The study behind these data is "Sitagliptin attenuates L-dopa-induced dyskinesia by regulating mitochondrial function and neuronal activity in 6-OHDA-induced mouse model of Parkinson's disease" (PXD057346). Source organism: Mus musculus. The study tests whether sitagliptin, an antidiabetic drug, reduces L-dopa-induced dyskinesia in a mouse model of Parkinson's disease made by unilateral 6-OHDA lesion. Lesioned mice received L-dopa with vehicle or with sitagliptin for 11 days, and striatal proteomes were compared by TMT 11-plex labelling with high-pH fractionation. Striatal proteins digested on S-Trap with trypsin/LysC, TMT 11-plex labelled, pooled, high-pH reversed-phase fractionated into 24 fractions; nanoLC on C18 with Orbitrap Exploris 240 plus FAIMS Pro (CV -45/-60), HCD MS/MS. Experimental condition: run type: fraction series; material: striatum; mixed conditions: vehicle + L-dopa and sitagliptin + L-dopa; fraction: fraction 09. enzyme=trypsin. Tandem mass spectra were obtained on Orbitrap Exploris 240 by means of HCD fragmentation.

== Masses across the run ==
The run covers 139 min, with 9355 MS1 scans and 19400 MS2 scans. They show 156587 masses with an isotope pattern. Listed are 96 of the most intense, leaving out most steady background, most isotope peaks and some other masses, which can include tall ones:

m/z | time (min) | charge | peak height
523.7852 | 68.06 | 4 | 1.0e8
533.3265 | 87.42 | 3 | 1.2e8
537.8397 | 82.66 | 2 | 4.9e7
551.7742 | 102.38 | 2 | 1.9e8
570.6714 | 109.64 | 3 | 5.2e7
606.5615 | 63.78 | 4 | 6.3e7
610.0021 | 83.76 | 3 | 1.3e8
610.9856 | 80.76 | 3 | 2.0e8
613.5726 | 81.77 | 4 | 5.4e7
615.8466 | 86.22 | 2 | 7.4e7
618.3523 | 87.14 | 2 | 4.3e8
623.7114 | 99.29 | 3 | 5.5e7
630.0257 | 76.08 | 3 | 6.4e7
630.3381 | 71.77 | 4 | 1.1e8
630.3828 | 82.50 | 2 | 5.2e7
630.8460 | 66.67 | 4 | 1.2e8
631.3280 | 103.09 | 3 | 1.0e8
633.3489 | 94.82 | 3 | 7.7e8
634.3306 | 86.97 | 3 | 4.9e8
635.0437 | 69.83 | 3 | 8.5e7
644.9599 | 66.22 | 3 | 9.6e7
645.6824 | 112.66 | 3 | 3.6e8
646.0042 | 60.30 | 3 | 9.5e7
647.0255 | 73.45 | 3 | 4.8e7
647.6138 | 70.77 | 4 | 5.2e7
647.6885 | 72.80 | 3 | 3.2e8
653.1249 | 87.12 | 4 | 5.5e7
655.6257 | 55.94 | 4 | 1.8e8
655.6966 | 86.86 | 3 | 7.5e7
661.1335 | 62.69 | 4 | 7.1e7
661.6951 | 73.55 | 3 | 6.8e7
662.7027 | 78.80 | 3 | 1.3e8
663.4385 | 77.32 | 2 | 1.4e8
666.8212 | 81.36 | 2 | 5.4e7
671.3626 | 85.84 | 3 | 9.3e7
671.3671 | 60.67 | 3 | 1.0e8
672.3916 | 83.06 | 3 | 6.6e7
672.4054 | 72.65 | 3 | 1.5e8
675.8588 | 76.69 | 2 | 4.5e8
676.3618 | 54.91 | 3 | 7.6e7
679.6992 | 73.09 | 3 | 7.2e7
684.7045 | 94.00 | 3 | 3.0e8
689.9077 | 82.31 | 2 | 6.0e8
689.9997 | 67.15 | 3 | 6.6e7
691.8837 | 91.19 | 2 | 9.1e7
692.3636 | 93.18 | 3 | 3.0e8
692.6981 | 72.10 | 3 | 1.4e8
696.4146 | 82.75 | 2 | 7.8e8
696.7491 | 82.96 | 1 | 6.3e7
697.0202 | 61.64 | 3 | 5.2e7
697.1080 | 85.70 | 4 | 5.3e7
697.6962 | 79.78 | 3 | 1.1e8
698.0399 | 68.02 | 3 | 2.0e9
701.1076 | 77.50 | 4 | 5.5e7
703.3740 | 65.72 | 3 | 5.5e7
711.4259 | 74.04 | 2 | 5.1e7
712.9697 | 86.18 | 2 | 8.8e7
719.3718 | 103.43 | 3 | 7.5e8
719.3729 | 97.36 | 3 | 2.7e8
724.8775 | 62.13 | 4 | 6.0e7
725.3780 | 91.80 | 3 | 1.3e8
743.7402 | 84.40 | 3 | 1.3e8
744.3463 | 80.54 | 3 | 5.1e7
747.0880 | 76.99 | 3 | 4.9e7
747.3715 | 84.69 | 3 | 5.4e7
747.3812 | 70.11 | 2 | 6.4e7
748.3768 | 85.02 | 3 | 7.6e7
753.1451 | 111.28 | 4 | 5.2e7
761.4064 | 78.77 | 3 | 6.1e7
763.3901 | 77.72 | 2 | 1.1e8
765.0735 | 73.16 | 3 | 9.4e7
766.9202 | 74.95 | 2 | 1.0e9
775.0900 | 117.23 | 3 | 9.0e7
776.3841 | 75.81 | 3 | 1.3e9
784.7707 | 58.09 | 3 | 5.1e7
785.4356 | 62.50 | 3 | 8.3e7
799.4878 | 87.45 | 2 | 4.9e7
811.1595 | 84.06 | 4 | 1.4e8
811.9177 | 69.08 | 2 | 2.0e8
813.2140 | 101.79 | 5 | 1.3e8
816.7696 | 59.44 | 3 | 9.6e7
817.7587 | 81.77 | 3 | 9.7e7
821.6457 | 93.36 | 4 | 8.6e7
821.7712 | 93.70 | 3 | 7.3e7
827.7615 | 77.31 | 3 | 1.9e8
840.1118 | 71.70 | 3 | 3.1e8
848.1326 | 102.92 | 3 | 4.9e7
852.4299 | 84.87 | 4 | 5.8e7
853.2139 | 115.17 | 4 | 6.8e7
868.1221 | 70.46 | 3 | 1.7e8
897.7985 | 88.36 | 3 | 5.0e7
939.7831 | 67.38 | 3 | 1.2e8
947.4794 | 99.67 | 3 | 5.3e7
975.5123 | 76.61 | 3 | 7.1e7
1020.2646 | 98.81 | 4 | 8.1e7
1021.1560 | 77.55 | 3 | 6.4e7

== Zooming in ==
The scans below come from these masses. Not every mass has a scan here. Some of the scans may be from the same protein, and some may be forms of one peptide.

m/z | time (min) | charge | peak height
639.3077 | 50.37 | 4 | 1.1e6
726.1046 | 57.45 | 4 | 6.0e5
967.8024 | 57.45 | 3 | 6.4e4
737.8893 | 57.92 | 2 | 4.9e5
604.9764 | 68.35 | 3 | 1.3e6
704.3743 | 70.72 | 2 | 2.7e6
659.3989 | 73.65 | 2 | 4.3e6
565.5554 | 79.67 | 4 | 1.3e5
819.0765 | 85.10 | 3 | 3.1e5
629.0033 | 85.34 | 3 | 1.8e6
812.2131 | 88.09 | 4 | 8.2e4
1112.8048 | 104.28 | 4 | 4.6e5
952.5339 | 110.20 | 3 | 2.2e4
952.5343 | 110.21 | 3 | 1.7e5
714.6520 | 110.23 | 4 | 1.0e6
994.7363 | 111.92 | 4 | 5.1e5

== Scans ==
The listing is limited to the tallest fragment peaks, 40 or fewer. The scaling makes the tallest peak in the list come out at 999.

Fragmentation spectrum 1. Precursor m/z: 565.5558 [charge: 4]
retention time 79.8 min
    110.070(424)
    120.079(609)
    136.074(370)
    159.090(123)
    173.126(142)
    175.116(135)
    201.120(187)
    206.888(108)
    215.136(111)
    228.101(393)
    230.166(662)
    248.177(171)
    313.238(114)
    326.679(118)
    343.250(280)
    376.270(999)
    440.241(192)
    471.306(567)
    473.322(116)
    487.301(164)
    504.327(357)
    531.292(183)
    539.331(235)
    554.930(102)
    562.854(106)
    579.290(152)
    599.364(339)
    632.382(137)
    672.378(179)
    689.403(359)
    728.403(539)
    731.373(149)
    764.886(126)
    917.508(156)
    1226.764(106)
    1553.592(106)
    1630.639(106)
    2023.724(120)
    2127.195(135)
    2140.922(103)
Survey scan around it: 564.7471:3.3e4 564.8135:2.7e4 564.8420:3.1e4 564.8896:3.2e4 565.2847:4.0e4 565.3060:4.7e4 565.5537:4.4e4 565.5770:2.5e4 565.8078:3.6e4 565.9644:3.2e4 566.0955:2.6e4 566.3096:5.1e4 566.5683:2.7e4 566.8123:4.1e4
Fragment assignments:
mz,ion
376.270,y1 +K[TMT6plex]
504.327,y2 +Q
632.382,y3 +Q
689.403,y4 +G
917.508,y6 +DL
343.250,b1 +[TMT6plex]-L
471.306,b2 +Q
599.364,b3 +Q
728.403,b4 +E
487.301,y2-NH3
672.378,y4-NH3
173.126,int(TV-CO)
201.120,int(TV)
230.166,cleaved tag
Ranked matches: {"[TMT6plex]-LQQELDDATVDLGQQK[TMT6plex]": "99%"}

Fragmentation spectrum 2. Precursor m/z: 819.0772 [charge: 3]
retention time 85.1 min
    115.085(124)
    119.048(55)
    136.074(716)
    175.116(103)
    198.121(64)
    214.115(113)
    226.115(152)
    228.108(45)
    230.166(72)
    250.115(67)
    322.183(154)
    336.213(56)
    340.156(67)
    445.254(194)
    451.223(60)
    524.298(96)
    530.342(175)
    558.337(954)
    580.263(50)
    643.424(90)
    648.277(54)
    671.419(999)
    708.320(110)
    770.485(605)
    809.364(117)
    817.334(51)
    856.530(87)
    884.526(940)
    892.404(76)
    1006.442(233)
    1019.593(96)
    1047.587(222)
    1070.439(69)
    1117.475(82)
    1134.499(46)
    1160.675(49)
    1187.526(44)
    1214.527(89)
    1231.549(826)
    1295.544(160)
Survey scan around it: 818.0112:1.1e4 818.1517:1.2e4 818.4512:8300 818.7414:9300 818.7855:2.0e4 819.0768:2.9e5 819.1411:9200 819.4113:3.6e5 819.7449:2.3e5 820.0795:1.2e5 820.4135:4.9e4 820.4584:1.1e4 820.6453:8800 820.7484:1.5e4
Fragment assignments:
mz,ion
175.116,y1 +R
322.183,y2 +F
451.223,y3 +E
226.115,y3 2+
580.263,y4 +E
708.320,y5 +Q
809.364,y6 +T
1070.439,y8 +NM[Oxidation]
1295.544,y10 +PQ
648.277,y10 2+
445.254,b2 +[TMT6plex]-TN
558.337,b3 +L
671.419,b4 +I
770.485,b5 +V
884.526,b6 +N
1047.587,b7 +Y
1160.675,b8 +L
892.404,y7-CH4SO
1006.442,y8-CH4SO
1134.499,y9-CH4SO
1231.549,y10-CH4SO
530.342,a3
643.424,a4
856.530,a6
1019.593,a7
214.115,int(VN)
340.156,int(PQN)
136.074,immonium Y
230.166,cleaved tag
Ranked matches: {"[TMT6plex]-TNLIVNYLPQNM[Oxidation]TQEEFR": "99%"}

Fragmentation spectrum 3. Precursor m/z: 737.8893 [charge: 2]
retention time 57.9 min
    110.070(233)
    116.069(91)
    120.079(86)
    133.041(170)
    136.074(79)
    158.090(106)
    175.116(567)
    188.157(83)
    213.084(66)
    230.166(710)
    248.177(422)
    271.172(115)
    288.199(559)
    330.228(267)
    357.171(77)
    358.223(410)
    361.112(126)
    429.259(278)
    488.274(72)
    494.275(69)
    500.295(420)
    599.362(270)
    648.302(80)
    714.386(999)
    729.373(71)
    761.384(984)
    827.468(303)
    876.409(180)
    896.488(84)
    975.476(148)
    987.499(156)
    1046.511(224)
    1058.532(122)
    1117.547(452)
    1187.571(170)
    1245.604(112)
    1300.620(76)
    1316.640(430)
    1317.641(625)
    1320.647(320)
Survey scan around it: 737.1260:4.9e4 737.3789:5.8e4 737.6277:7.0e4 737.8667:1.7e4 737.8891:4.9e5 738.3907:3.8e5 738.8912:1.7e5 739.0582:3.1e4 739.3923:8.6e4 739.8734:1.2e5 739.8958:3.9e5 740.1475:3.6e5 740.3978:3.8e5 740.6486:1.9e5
Fragment assignments:
mz,ion
175.116,y1 +R
288.199,y2 +L
488.274,y4 +AE
648.302,y5 +C[Carbamidomethyl]
761.384,y6 +I
876.409,y7 +D
975.476,y8 +V
1046.511,y9 +A
1117.547,y10 +A
358.223,b1 +[TMT6plex]-Q
429.259,b2 +A
500.295,b3 +A
599.362,b4 +V
714.386,b5 +D
827.468,b6 +I
987.499,b7 +C[Carbamidomethyl]
1058.532,b8 +A
1187.571,b9 +E
158.090,y1-NH3
271.172,y2-NH3
330.228,a1
729.373,prec-NH3 2+
357.171,int(AAVD)
361.112,int(C[Carbamidomethyl]AE)
133.041,immonium C(cam)
230.166,cleaved tag
Ranked matches: {"[TMT6plex]-QAAVDIC[Carbamidomethyl]AELR": "99%"}

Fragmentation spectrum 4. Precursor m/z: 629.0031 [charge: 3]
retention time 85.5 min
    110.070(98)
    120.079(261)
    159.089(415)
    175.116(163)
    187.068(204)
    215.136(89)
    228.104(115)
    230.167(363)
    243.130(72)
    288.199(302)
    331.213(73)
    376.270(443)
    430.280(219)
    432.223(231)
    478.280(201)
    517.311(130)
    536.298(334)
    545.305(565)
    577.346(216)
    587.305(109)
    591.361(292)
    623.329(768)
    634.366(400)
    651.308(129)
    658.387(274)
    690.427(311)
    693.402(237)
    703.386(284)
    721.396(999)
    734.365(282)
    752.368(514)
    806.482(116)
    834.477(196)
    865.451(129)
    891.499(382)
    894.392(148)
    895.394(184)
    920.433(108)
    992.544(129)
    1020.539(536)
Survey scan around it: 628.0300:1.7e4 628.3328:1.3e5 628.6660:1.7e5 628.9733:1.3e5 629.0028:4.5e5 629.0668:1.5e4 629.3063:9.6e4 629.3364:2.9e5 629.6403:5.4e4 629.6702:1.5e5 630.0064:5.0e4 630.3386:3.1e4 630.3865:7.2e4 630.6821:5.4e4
Fragment assignments:
mz,ion
376.270,y1 +K[TMT6plex]
536.298,y2 +C[Carbamidomethyl]
623.329,y3 +S
752.368,y4 +E
865.451,y5 +I
430.280,b2 +[TMT6plex]-SL
577.346,b3 +F
634.366,b4 +G
721.396,b5 +S
834.477,b6 +I
891.499,b7 +G
1020.539,b8 +E
734.365,y4-H2O
703.386,b5-H2O
693.402,a5
806.482,a6
992.544,a8
187.068,int(GE)
215.136,int(EI-CO)
243.130,int(EI)
120.079,immonium F
230.167,cleaved tag
Ranked matches: {"[TMT6plex]-SLFGSIGEIESC[Carbamidomethyl]K[TMT6plex]": "99%"}

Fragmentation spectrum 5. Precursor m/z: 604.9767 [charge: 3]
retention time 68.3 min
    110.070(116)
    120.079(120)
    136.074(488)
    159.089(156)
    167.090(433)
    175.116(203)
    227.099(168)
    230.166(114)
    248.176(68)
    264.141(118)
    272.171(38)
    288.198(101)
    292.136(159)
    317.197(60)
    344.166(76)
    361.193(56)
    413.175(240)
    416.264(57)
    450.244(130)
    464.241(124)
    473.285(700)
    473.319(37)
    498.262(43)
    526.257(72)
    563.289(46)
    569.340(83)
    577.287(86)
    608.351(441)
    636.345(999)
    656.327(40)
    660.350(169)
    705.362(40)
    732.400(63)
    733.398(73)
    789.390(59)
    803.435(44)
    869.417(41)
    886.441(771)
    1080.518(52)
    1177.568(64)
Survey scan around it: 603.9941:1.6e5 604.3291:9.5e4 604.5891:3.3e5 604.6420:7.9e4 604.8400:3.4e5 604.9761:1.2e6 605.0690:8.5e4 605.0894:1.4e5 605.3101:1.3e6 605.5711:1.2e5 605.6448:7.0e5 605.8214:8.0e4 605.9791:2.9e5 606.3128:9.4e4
Fragment assignments:
mz,ion
175.116,y1 +R
361.193,y2 +W
660.350,y4 +WI
789.390,y5 +E
886.441,y6 +P
1080.518,y7 +H[Carbamidomethyl]
1177.568,y8 +P
317.197,b1 +[TMT6plex]-S
416.264,b2 +V
473.285,b3 +G
636.345,b4 +Y
733.398,b5 +P
464.241,b6 2+ +H[Carbamidomethyl]
577.287,b8 2+ +PE
344.166,y2-NH3
869.417,y6-NH3
608.351,a4
227.099,int(PE)
264.141,int(PH[Carbamidomethyl]-CO)
292.136,int(PH[Carbamidomethyl])
413.175,int(PEW)
526.257,int(PEWI)
110.070,immonium H
136.074,immonium Y
159.089,immonium W
230.166,cleaved tag
Ranked matches: {"[TMT6plex]-SVGYPH[Carbamidomethyl]PEWIWR": "90%"}

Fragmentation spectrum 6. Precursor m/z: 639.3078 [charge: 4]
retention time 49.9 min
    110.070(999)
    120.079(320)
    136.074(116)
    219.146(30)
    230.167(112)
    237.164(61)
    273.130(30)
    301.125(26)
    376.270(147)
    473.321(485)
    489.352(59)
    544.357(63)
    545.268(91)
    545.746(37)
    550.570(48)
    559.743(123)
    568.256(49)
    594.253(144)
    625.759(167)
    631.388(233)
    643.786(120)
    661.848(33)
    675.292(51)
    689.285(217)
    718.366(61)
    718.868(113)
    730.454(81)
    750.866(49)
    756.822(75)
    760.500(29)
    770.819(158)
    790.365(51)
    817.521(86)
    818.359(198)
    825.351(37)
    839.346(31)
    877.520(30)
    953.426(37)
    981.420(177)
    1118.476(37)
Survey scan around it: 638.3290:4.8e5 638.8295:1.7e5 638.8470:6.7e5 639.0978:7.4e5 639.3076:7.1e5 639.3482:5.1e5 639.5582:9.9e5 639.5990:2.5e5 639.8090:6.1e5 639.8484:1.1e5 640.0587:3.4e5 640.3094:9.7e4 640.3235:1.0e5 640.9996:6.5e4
Fragment assignments:
mz,ion
376.270,y1 +K[TMT6plex]
473.321,y2 +P
237.164,y2 2+
544.357,y3 +A
631.388,y4 +S
730.454,y5 +V
877.520,y6 +F
718.868,y10 2+
545.268,b3 +[TMT6plex]-AED
818.359,b6 +SGE
981.420,b7 +Y
1118.476,b8 +H
559.743,b8 2+
689.285,b10 2+ +C[Carbamidomethyl]V
770.819,b11 2+ +Y
839.346,b12 2+ +H
790.365,a6
953.426,a7
273.130,int(YH-CO)
301.125,int(YH)
110.070,immonium H
120.079,immonium F
136.074,immonium Y
230.167,cleaved tag
Ranked matches: {"[TMT6plex]-AEDSGEYHC[Carbamidomethyl]VYHFVSAPK[TMT6plex]": "99%"}

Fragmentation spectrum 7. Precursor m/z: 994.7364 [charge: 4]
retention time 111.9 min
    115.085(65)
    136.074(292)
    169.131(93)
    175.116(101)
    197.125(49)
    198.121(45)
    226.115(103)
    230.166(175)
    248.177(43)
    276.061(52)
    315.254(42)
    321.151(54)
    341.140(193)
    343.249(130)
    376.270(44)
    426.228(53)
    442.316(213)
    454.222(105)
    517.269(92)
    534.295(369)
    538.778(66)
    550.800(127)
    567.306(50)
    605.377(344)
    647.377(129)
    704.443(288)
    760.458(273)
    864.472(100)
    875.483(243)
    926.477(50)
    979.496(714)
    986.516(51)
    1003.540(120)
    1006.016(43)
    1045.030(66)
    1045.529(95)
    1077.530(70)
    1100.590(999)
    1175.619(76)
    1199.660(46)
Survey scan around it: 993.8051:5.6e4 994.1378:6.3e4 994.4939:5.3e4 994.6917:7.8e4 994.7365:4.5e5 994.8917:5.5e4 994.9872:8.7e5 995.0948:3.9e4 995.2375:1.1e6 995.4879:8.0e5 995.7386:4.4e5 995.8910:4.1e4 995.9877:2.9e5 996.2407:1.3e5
Fragment assignments:
mz,ion
175.116,y1 +R
534.295,y4 +PVY
647.377,y5 +L
760.458,y6 +L
875.483,y7 +D
1003.540,y8 +Q
1100.590,y9 +P
550.800,y9 2+
1199.660,y10 +V
343.249,b1 +[TMT6plex]-L
442.316,b2 +V
605.377,b3 +Y
704.443,b4 +V
864.472,b5 +C[Carbamidomethyl]
979.496,b6 +D
1175.619,b8 +PV
926.477,b12 2+
321.151,y2-NH3
517.269,y4-NH3
986.516,y8-NH3
315.254,a1
169.131,int(PV-CO)
197.125,int(PV)
198.121,int(PQ-CO)
226.115,int(PQ)
276.061,int(C[Carbamidomethyl]D)
341.140,int(PQD)
454.222,int(PQDL)
567.306,int(PQDLL)
136.074,immonium Y
230.166,cleaved tag
Ranked matches: {"[TMT6plex]-LVYVC[Carbamidomethyl]DPVM[Oxidation]GDK[TMT6plex]WN[Deamidated]GEGSMYVPQDLLPVYR": "80%", "[TMT6plex]-LVYVC[Carbamidomethyl]DPVM[Oxidation]GDK[TMT6plex]WNGEGSMYVPQDLLPVYR selected as M+1": "5%"}
Deamidation and a 13C precursor both add about 1 Da.

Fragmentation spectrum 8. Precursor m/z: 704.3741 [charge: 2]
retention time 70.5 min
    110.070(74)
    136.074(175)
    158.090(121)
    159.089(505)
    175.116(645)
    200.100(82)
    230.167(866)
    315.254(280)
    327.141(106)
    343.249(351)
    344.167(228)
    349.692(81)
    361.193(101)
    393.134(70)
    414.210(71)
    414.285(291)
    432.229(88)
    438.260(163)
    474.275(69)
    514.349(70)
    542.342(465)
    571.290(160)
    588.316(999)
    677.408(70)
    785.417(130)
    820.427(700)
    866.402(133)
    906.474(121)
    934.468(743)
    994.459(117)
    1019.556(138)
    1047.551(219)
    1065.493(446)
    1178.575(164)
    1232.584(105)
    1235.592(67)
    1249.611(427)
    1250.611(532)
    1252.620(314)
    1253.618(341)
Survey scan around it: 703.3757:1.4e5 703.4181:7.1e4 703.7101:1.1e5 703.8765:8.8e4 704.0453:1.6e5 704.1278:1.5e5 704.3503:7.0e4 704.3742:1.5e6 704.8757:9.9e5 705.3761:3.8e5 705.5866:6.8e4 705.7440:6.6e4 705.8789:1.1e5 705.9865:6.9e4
Fragment assignments:
mz,ion
175.116,y1 +R
361.193,y2 +W
474.275,y3 +L
588.316,y4 +N
866.402,y6 +YD
994.459,y7 +Q
1065.493,y8 +A
343.249,b1 +[TMT6plex]-L
414.285,b2 +A
542.342,b3 +Q
820.427,b5 +YD
934.468,b6 +N
1047.551,b7 +L
158.090,y1-NH3
344.167,y2-NH3
571.290,y4-NH3
315.254,a1
514.349,a3
906.474,a6
1019.556,a7
200.100,int(AQ)
393.134,int(YDN)
414.210,int(NLW)
136.074,immonium Y
159.089,immonium W
230.167,cleaved tag
Ranked matches: {"[TMT6plex]-LAQYDNLWR": "99%"}

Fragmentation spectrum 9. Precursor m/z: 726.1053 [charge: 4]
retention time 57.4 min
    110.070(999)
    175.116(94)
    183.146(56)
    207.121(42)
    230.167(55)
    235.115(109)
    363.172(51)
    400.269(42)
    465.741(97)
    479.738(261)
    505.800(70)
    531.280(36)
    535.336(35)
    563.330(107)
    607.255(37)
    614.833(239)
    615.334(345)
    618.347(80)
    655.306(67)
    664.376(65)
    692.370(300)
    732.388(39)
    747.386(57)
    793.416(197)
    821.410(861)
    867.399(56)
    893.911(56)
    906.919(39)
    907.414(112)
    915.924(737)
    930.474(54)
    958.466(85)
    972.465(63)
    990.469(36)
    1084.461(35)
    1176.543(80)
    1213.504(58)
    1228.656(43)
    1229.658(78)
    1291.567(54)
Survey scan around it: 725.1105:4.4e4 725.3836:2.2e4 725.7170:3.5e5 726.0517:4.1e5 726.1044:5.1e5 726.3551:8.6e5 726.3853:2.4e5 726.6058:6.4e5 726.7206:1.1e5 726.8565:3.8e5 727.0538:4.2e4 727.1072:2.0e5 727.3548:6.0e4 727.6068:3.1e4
Fragment assignments:
mz,ion
175.116,y1 +R
618.347,y5
747.386,y6 +E
990.469,y8 +NE
1176.543,y9 +W
1291.567,y10 +D
867.399,y14 2+
915.924,y15 2+ +P
972.465,y16 2+ +I
400.269,b2 +[TMT6plex]-LG
563.330,b3 +Y
692.370,b4 +E
821.410,b5 +E
958.466,b6 +H
479.738,b6 2+
906.919,y15-H2O 2+
907.414,y15-NH3 2+
535.336,a3
664.376,a4
793.416,a5
930.474,a6
655.306,int(PGQTRD)
110.070,immonium H
230.167,cleaved tag
Ranked matches: {"[TMT6plex]-LGYEEHIPGQTRDWNEELQTTR": "99%"}

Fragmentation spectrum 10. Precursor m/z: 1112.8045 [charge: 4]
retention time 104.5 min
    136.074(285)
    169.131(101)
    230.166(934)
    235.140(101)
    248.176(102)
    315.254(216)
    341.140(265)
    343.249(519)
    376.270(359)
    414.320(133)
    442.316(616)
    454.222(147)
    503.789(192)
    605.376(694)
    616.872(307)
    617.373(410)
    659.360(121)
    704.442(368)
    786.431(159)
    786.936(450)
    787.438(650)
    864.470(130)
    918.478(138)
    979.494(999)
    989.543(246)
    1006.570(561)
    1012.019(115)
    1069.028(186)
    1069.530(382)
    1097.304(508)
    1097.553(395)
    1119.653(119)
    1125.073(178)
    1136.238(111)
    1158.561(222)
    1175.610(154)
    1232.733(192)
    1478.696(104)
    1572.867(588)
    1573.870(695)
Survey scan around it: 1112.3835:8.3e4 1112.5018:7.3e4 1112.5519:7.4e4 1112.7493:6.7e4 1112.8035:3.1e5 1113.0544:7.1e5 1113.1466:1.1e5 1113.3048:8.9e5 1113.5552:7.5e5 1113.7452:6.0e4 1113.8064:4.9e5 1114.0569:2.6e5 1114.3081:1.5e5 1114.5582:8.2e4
Fragment assignments:
mz,ion
376.270,y1 +K[TMT6plex]
1006.570,y6
503.789,y6 2+
1119.653,y7 +L
1232.733,y8 +L
616.872,y8 2+
1572.867,y11 +PQD
786.936,y11 2+
343.249,b1 +[TMT6plex]-L
442.316,b2 +V
605.376,b3 +Y
704.442,b4 +V
864.470,b5 +C[Carbamidomethyl]
979.494,b6 +D
1175.610,b8 +PV
1478.696,b11 +MGD
918.478,b12 2+ +K[TMT6plex]
1069.028,b14 2+ +WN[Deamidated]
989.543,y6-NH3
315.254,a1
414.320,a2
341.140,int(PQD)
454.222,int(PQDL)
659.360,int(DK[TMT6plex]W)
136.074,immonium Y
230.166,cleaved tag
617.373,y8 2+ M+1
787.438,y11 2+ M+1
1069.530,b14 2+ M+1
1573.870,y11 M+1
Ranked matches: {"[TMT6plex]-LVYVC[Carbamidomethyl]DPVMGDK[TMT6plex]WN[Deamidated]GEGSM[Oxidation]YVPQDLLPVYRDK[TMT6plex]": "90%"}

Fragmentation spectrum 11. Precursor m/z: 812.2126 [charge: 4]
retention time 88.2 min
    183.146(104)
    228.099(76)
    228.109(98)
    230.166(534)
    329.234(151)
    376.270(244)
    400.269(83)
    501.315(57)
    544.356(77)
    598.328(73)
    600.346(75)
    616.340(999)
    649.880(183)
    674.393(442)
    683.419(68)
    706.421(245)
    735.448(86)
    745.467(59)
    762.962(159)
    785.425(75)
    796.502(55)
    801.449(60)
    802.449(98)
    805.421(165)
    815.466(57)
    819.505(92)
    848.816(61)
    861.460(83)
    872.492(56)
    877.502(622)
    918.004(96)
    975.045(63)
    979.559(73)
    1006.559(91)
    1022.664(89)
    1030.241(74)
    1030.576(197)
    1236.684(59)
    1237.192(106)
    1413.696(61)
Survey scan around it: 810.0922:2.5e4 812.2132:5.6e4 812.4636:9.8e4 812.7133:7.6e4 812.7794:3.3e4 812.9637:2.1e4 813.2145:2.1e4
Fragment assignments:
mz,ion
376.270,y1 +K[TMT6plex]
674.393,y4 +PSN
802.449,y5 +Q
861.460,y11 2+
918.004,y12 2+ +L
877.502,y17 3+
329.234,b1 +[TMT6plex]-V
400.269,b2 +A
501.315,b3 +T
616.340,b4 +D
600.346,b7 2+ +PK[TMT6plex]E
649.880,b8 2+ +V
706.421,b9 2+ +L
762.962,b10 2+ +L
819.505,b11 2+ +L
815.466,b16 3+
785.425,y5-NH3
598.328,b4-H2O
683.419,int(PK[TMT6plex]EV)
796.502,int(PK[TMT6plex]EVL)
230.166,cleaved tag
Ranked matches: {"[TMT6plex]-VATDPK[TMT6plex]EVLLLMSAC[Carbamidomethyl]K[TMT6plex]QPSNK[TMT6plex]": "99%"}

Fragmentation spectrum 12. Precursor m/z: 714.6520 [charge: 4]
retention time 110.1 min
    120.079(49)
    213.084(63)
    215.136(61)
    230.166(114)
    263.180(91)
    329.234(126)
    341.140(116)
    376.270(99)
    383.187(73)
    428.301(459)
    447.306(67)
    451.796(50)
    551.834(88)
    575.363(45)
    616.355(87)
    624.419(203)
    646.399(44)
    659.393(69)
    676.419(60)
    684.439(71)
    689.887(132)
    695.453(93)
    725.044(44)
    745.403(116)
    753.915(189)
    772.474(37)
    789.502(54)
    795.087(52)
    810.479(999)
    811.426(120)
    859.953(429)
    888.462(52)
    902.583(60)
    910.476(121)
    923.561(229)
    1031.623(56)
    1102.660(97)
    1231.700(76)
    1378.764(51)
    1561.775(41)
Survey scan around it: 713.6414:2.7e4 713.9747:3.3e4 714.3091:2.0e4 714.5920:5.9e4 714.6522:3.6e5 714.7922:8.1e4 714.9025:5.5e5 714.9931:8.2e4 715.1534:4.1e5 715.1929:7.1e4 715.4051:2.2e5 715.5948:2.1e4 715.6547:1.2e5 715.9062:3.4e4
Fragment assignments:
mz,ion
376.270,y1 +K[TMT6plex]
676.419,y4 +SGR
789.502,y5 +L
902.583,y6 +L
451.796,y6 2+
1031.623,y7 +E
1102.660,y8 +A
551.834,y8 2+
1231.700,y9 +E
616.355,y9 2+
1378.764,y10 +F
689.887,y10 2+
753.915,y11 2+ +Q
811.426,y12 2+ +N[Deamidated]
859.953,y13 2+ +P
910.476,y14 2+ +T
329.234,b1 +[TMT6plex]-V
428.301,b2 +V
624.419,b4 +PV
695.453,b5 +A
810.479,b6 +D
923.561,b7 +I
659.393,y4-NH3
772.474,y5-NH3
745.403,y11-NH3 2+
213.084,int(PN[Deamidated])
215.136,int(IT)
341.140,int(PN[Deamidated]Q)
383.187,int(PVAD)
120.079,immonium F
230.166,cleaved tag
Ranked matches: {"[TMT6plex]-VVPVADIITPN[Deamidated]QFEAELLSGRK[TMT6plex]": "98%"}

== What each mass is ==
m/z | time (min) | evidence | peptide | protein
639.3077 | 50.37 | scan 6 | [TMT6plex]-AEDSGEYHC[Carbamidomethyl]VYHFVSAPK[TMT6plex] | Nptn
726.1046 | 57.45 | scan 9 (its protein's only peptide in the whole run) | [TMT6plex]-LGYEEHIPGQTRDWNEELQTTR | Cluh (rests on one peptide)
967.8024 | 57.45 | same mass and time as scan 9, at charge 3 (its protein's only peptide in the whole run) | [TMT6plex]-LGYEEHIPGQTRDWNEELQTTR | Cluh (rests on one peptide)
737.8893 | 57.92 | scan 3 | [TMT6plex]-QAAVDIC[Carbamidomethyl]AELR | Mief1
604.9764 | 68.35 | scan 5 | [TMT6plex]-SVGYPH[Carbamidomethyl]PEWIWR | Nptn
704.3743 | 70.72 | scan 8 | [TMT6plex]-LAQYDNLWR | Mief1
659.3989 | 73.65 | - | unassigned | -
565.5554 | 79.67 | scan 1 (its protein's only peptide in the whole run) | [TMT6plex]-LQQELDDATVDLGQQK[TMT6plex] | Myh14 (rests on one peptide)
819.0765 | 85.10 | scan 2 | [TMT6plex]-TNLIVNYLPQNM[Oxidation]TQEEFR | Elavl4
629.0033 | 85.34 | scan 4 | [TMT6plex]-SLFGSIGEIESC[Carbamidomethyl]K[TMT6plex] | Elavl4 (or a close relative)
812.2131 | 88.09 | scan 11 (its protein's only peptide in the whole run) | [TMT6plex]-VATDPK[TMT6plex]EVLLLMSAC[Carbamidomethyl]K[TMT6plex]QPSNK[TMT6plex] | Synpr (rests on one peptide)
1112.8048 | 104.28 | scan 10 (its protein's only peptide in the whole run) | [TMT6plex]-LVYVC[Carbamidomethyl]DPVMGDK[TMT6plex]WN[Deamidated]GEGSM[Oxidation]YVPQDLLPVYRDK[TMT6plex] | Pdxk (rests on one peptide)
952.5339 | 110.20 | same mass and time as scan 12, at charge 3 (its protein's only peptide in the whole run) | [TMT6plex]-VVPVADIITPN[Deamidated]QFEAELLSGRK[TMT6plex] | Pdxk (rests on one peptide)
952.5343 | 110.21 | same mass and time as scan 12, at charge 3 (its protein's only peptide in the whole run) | [TMT6plex]-VVPVADIITPN[Deamidated]QFEAELLSGRK[TMT6plex] | Pdxk (rests on one peptide)
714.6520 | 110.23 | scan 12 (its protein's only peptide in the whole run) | [TMT6plex]-VVPVADIITPN[Deamidated]QFEAELLSGRK[TMT6plex] | Pdxk (rests on one peptide)
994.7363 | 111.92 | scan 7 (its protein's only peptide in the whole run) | [TMT6plex]-LVYVC[Carbamidomethyl]DPVM[Oxidation]GDK[TMT6plex]WN[Deamidated]GEGSMYVPQDLLPVYR (uncertain) | Pdxk (rests on one peptide)

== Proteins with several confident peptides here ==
- Scans 2 and 4: 2 peptides of ELAV-like protein 4 (Elavl4, Q61701). These scans cover residues 51-81 of its 385 residues. 1 of the peptides could also come from a close relative.
- Scans 3 and 8: 2 peptides of Mitochondrial dynamics protein MID51 (Mief1, Q8BGV8). These scans cover residues 159-169 and 330-338 of its 463 residues.
- Scans 5 and 6: 2 peptides of Neuroplastin (Nptn, P97300). These scans cover residues 209-226 and 260-271 of its 397 residues.
- Scans 7, 10 and 12: 3 peptides of Pyridoxal kinase (Pdxk, Q8K183). These scans cover residues 108-161 of its 312 residues.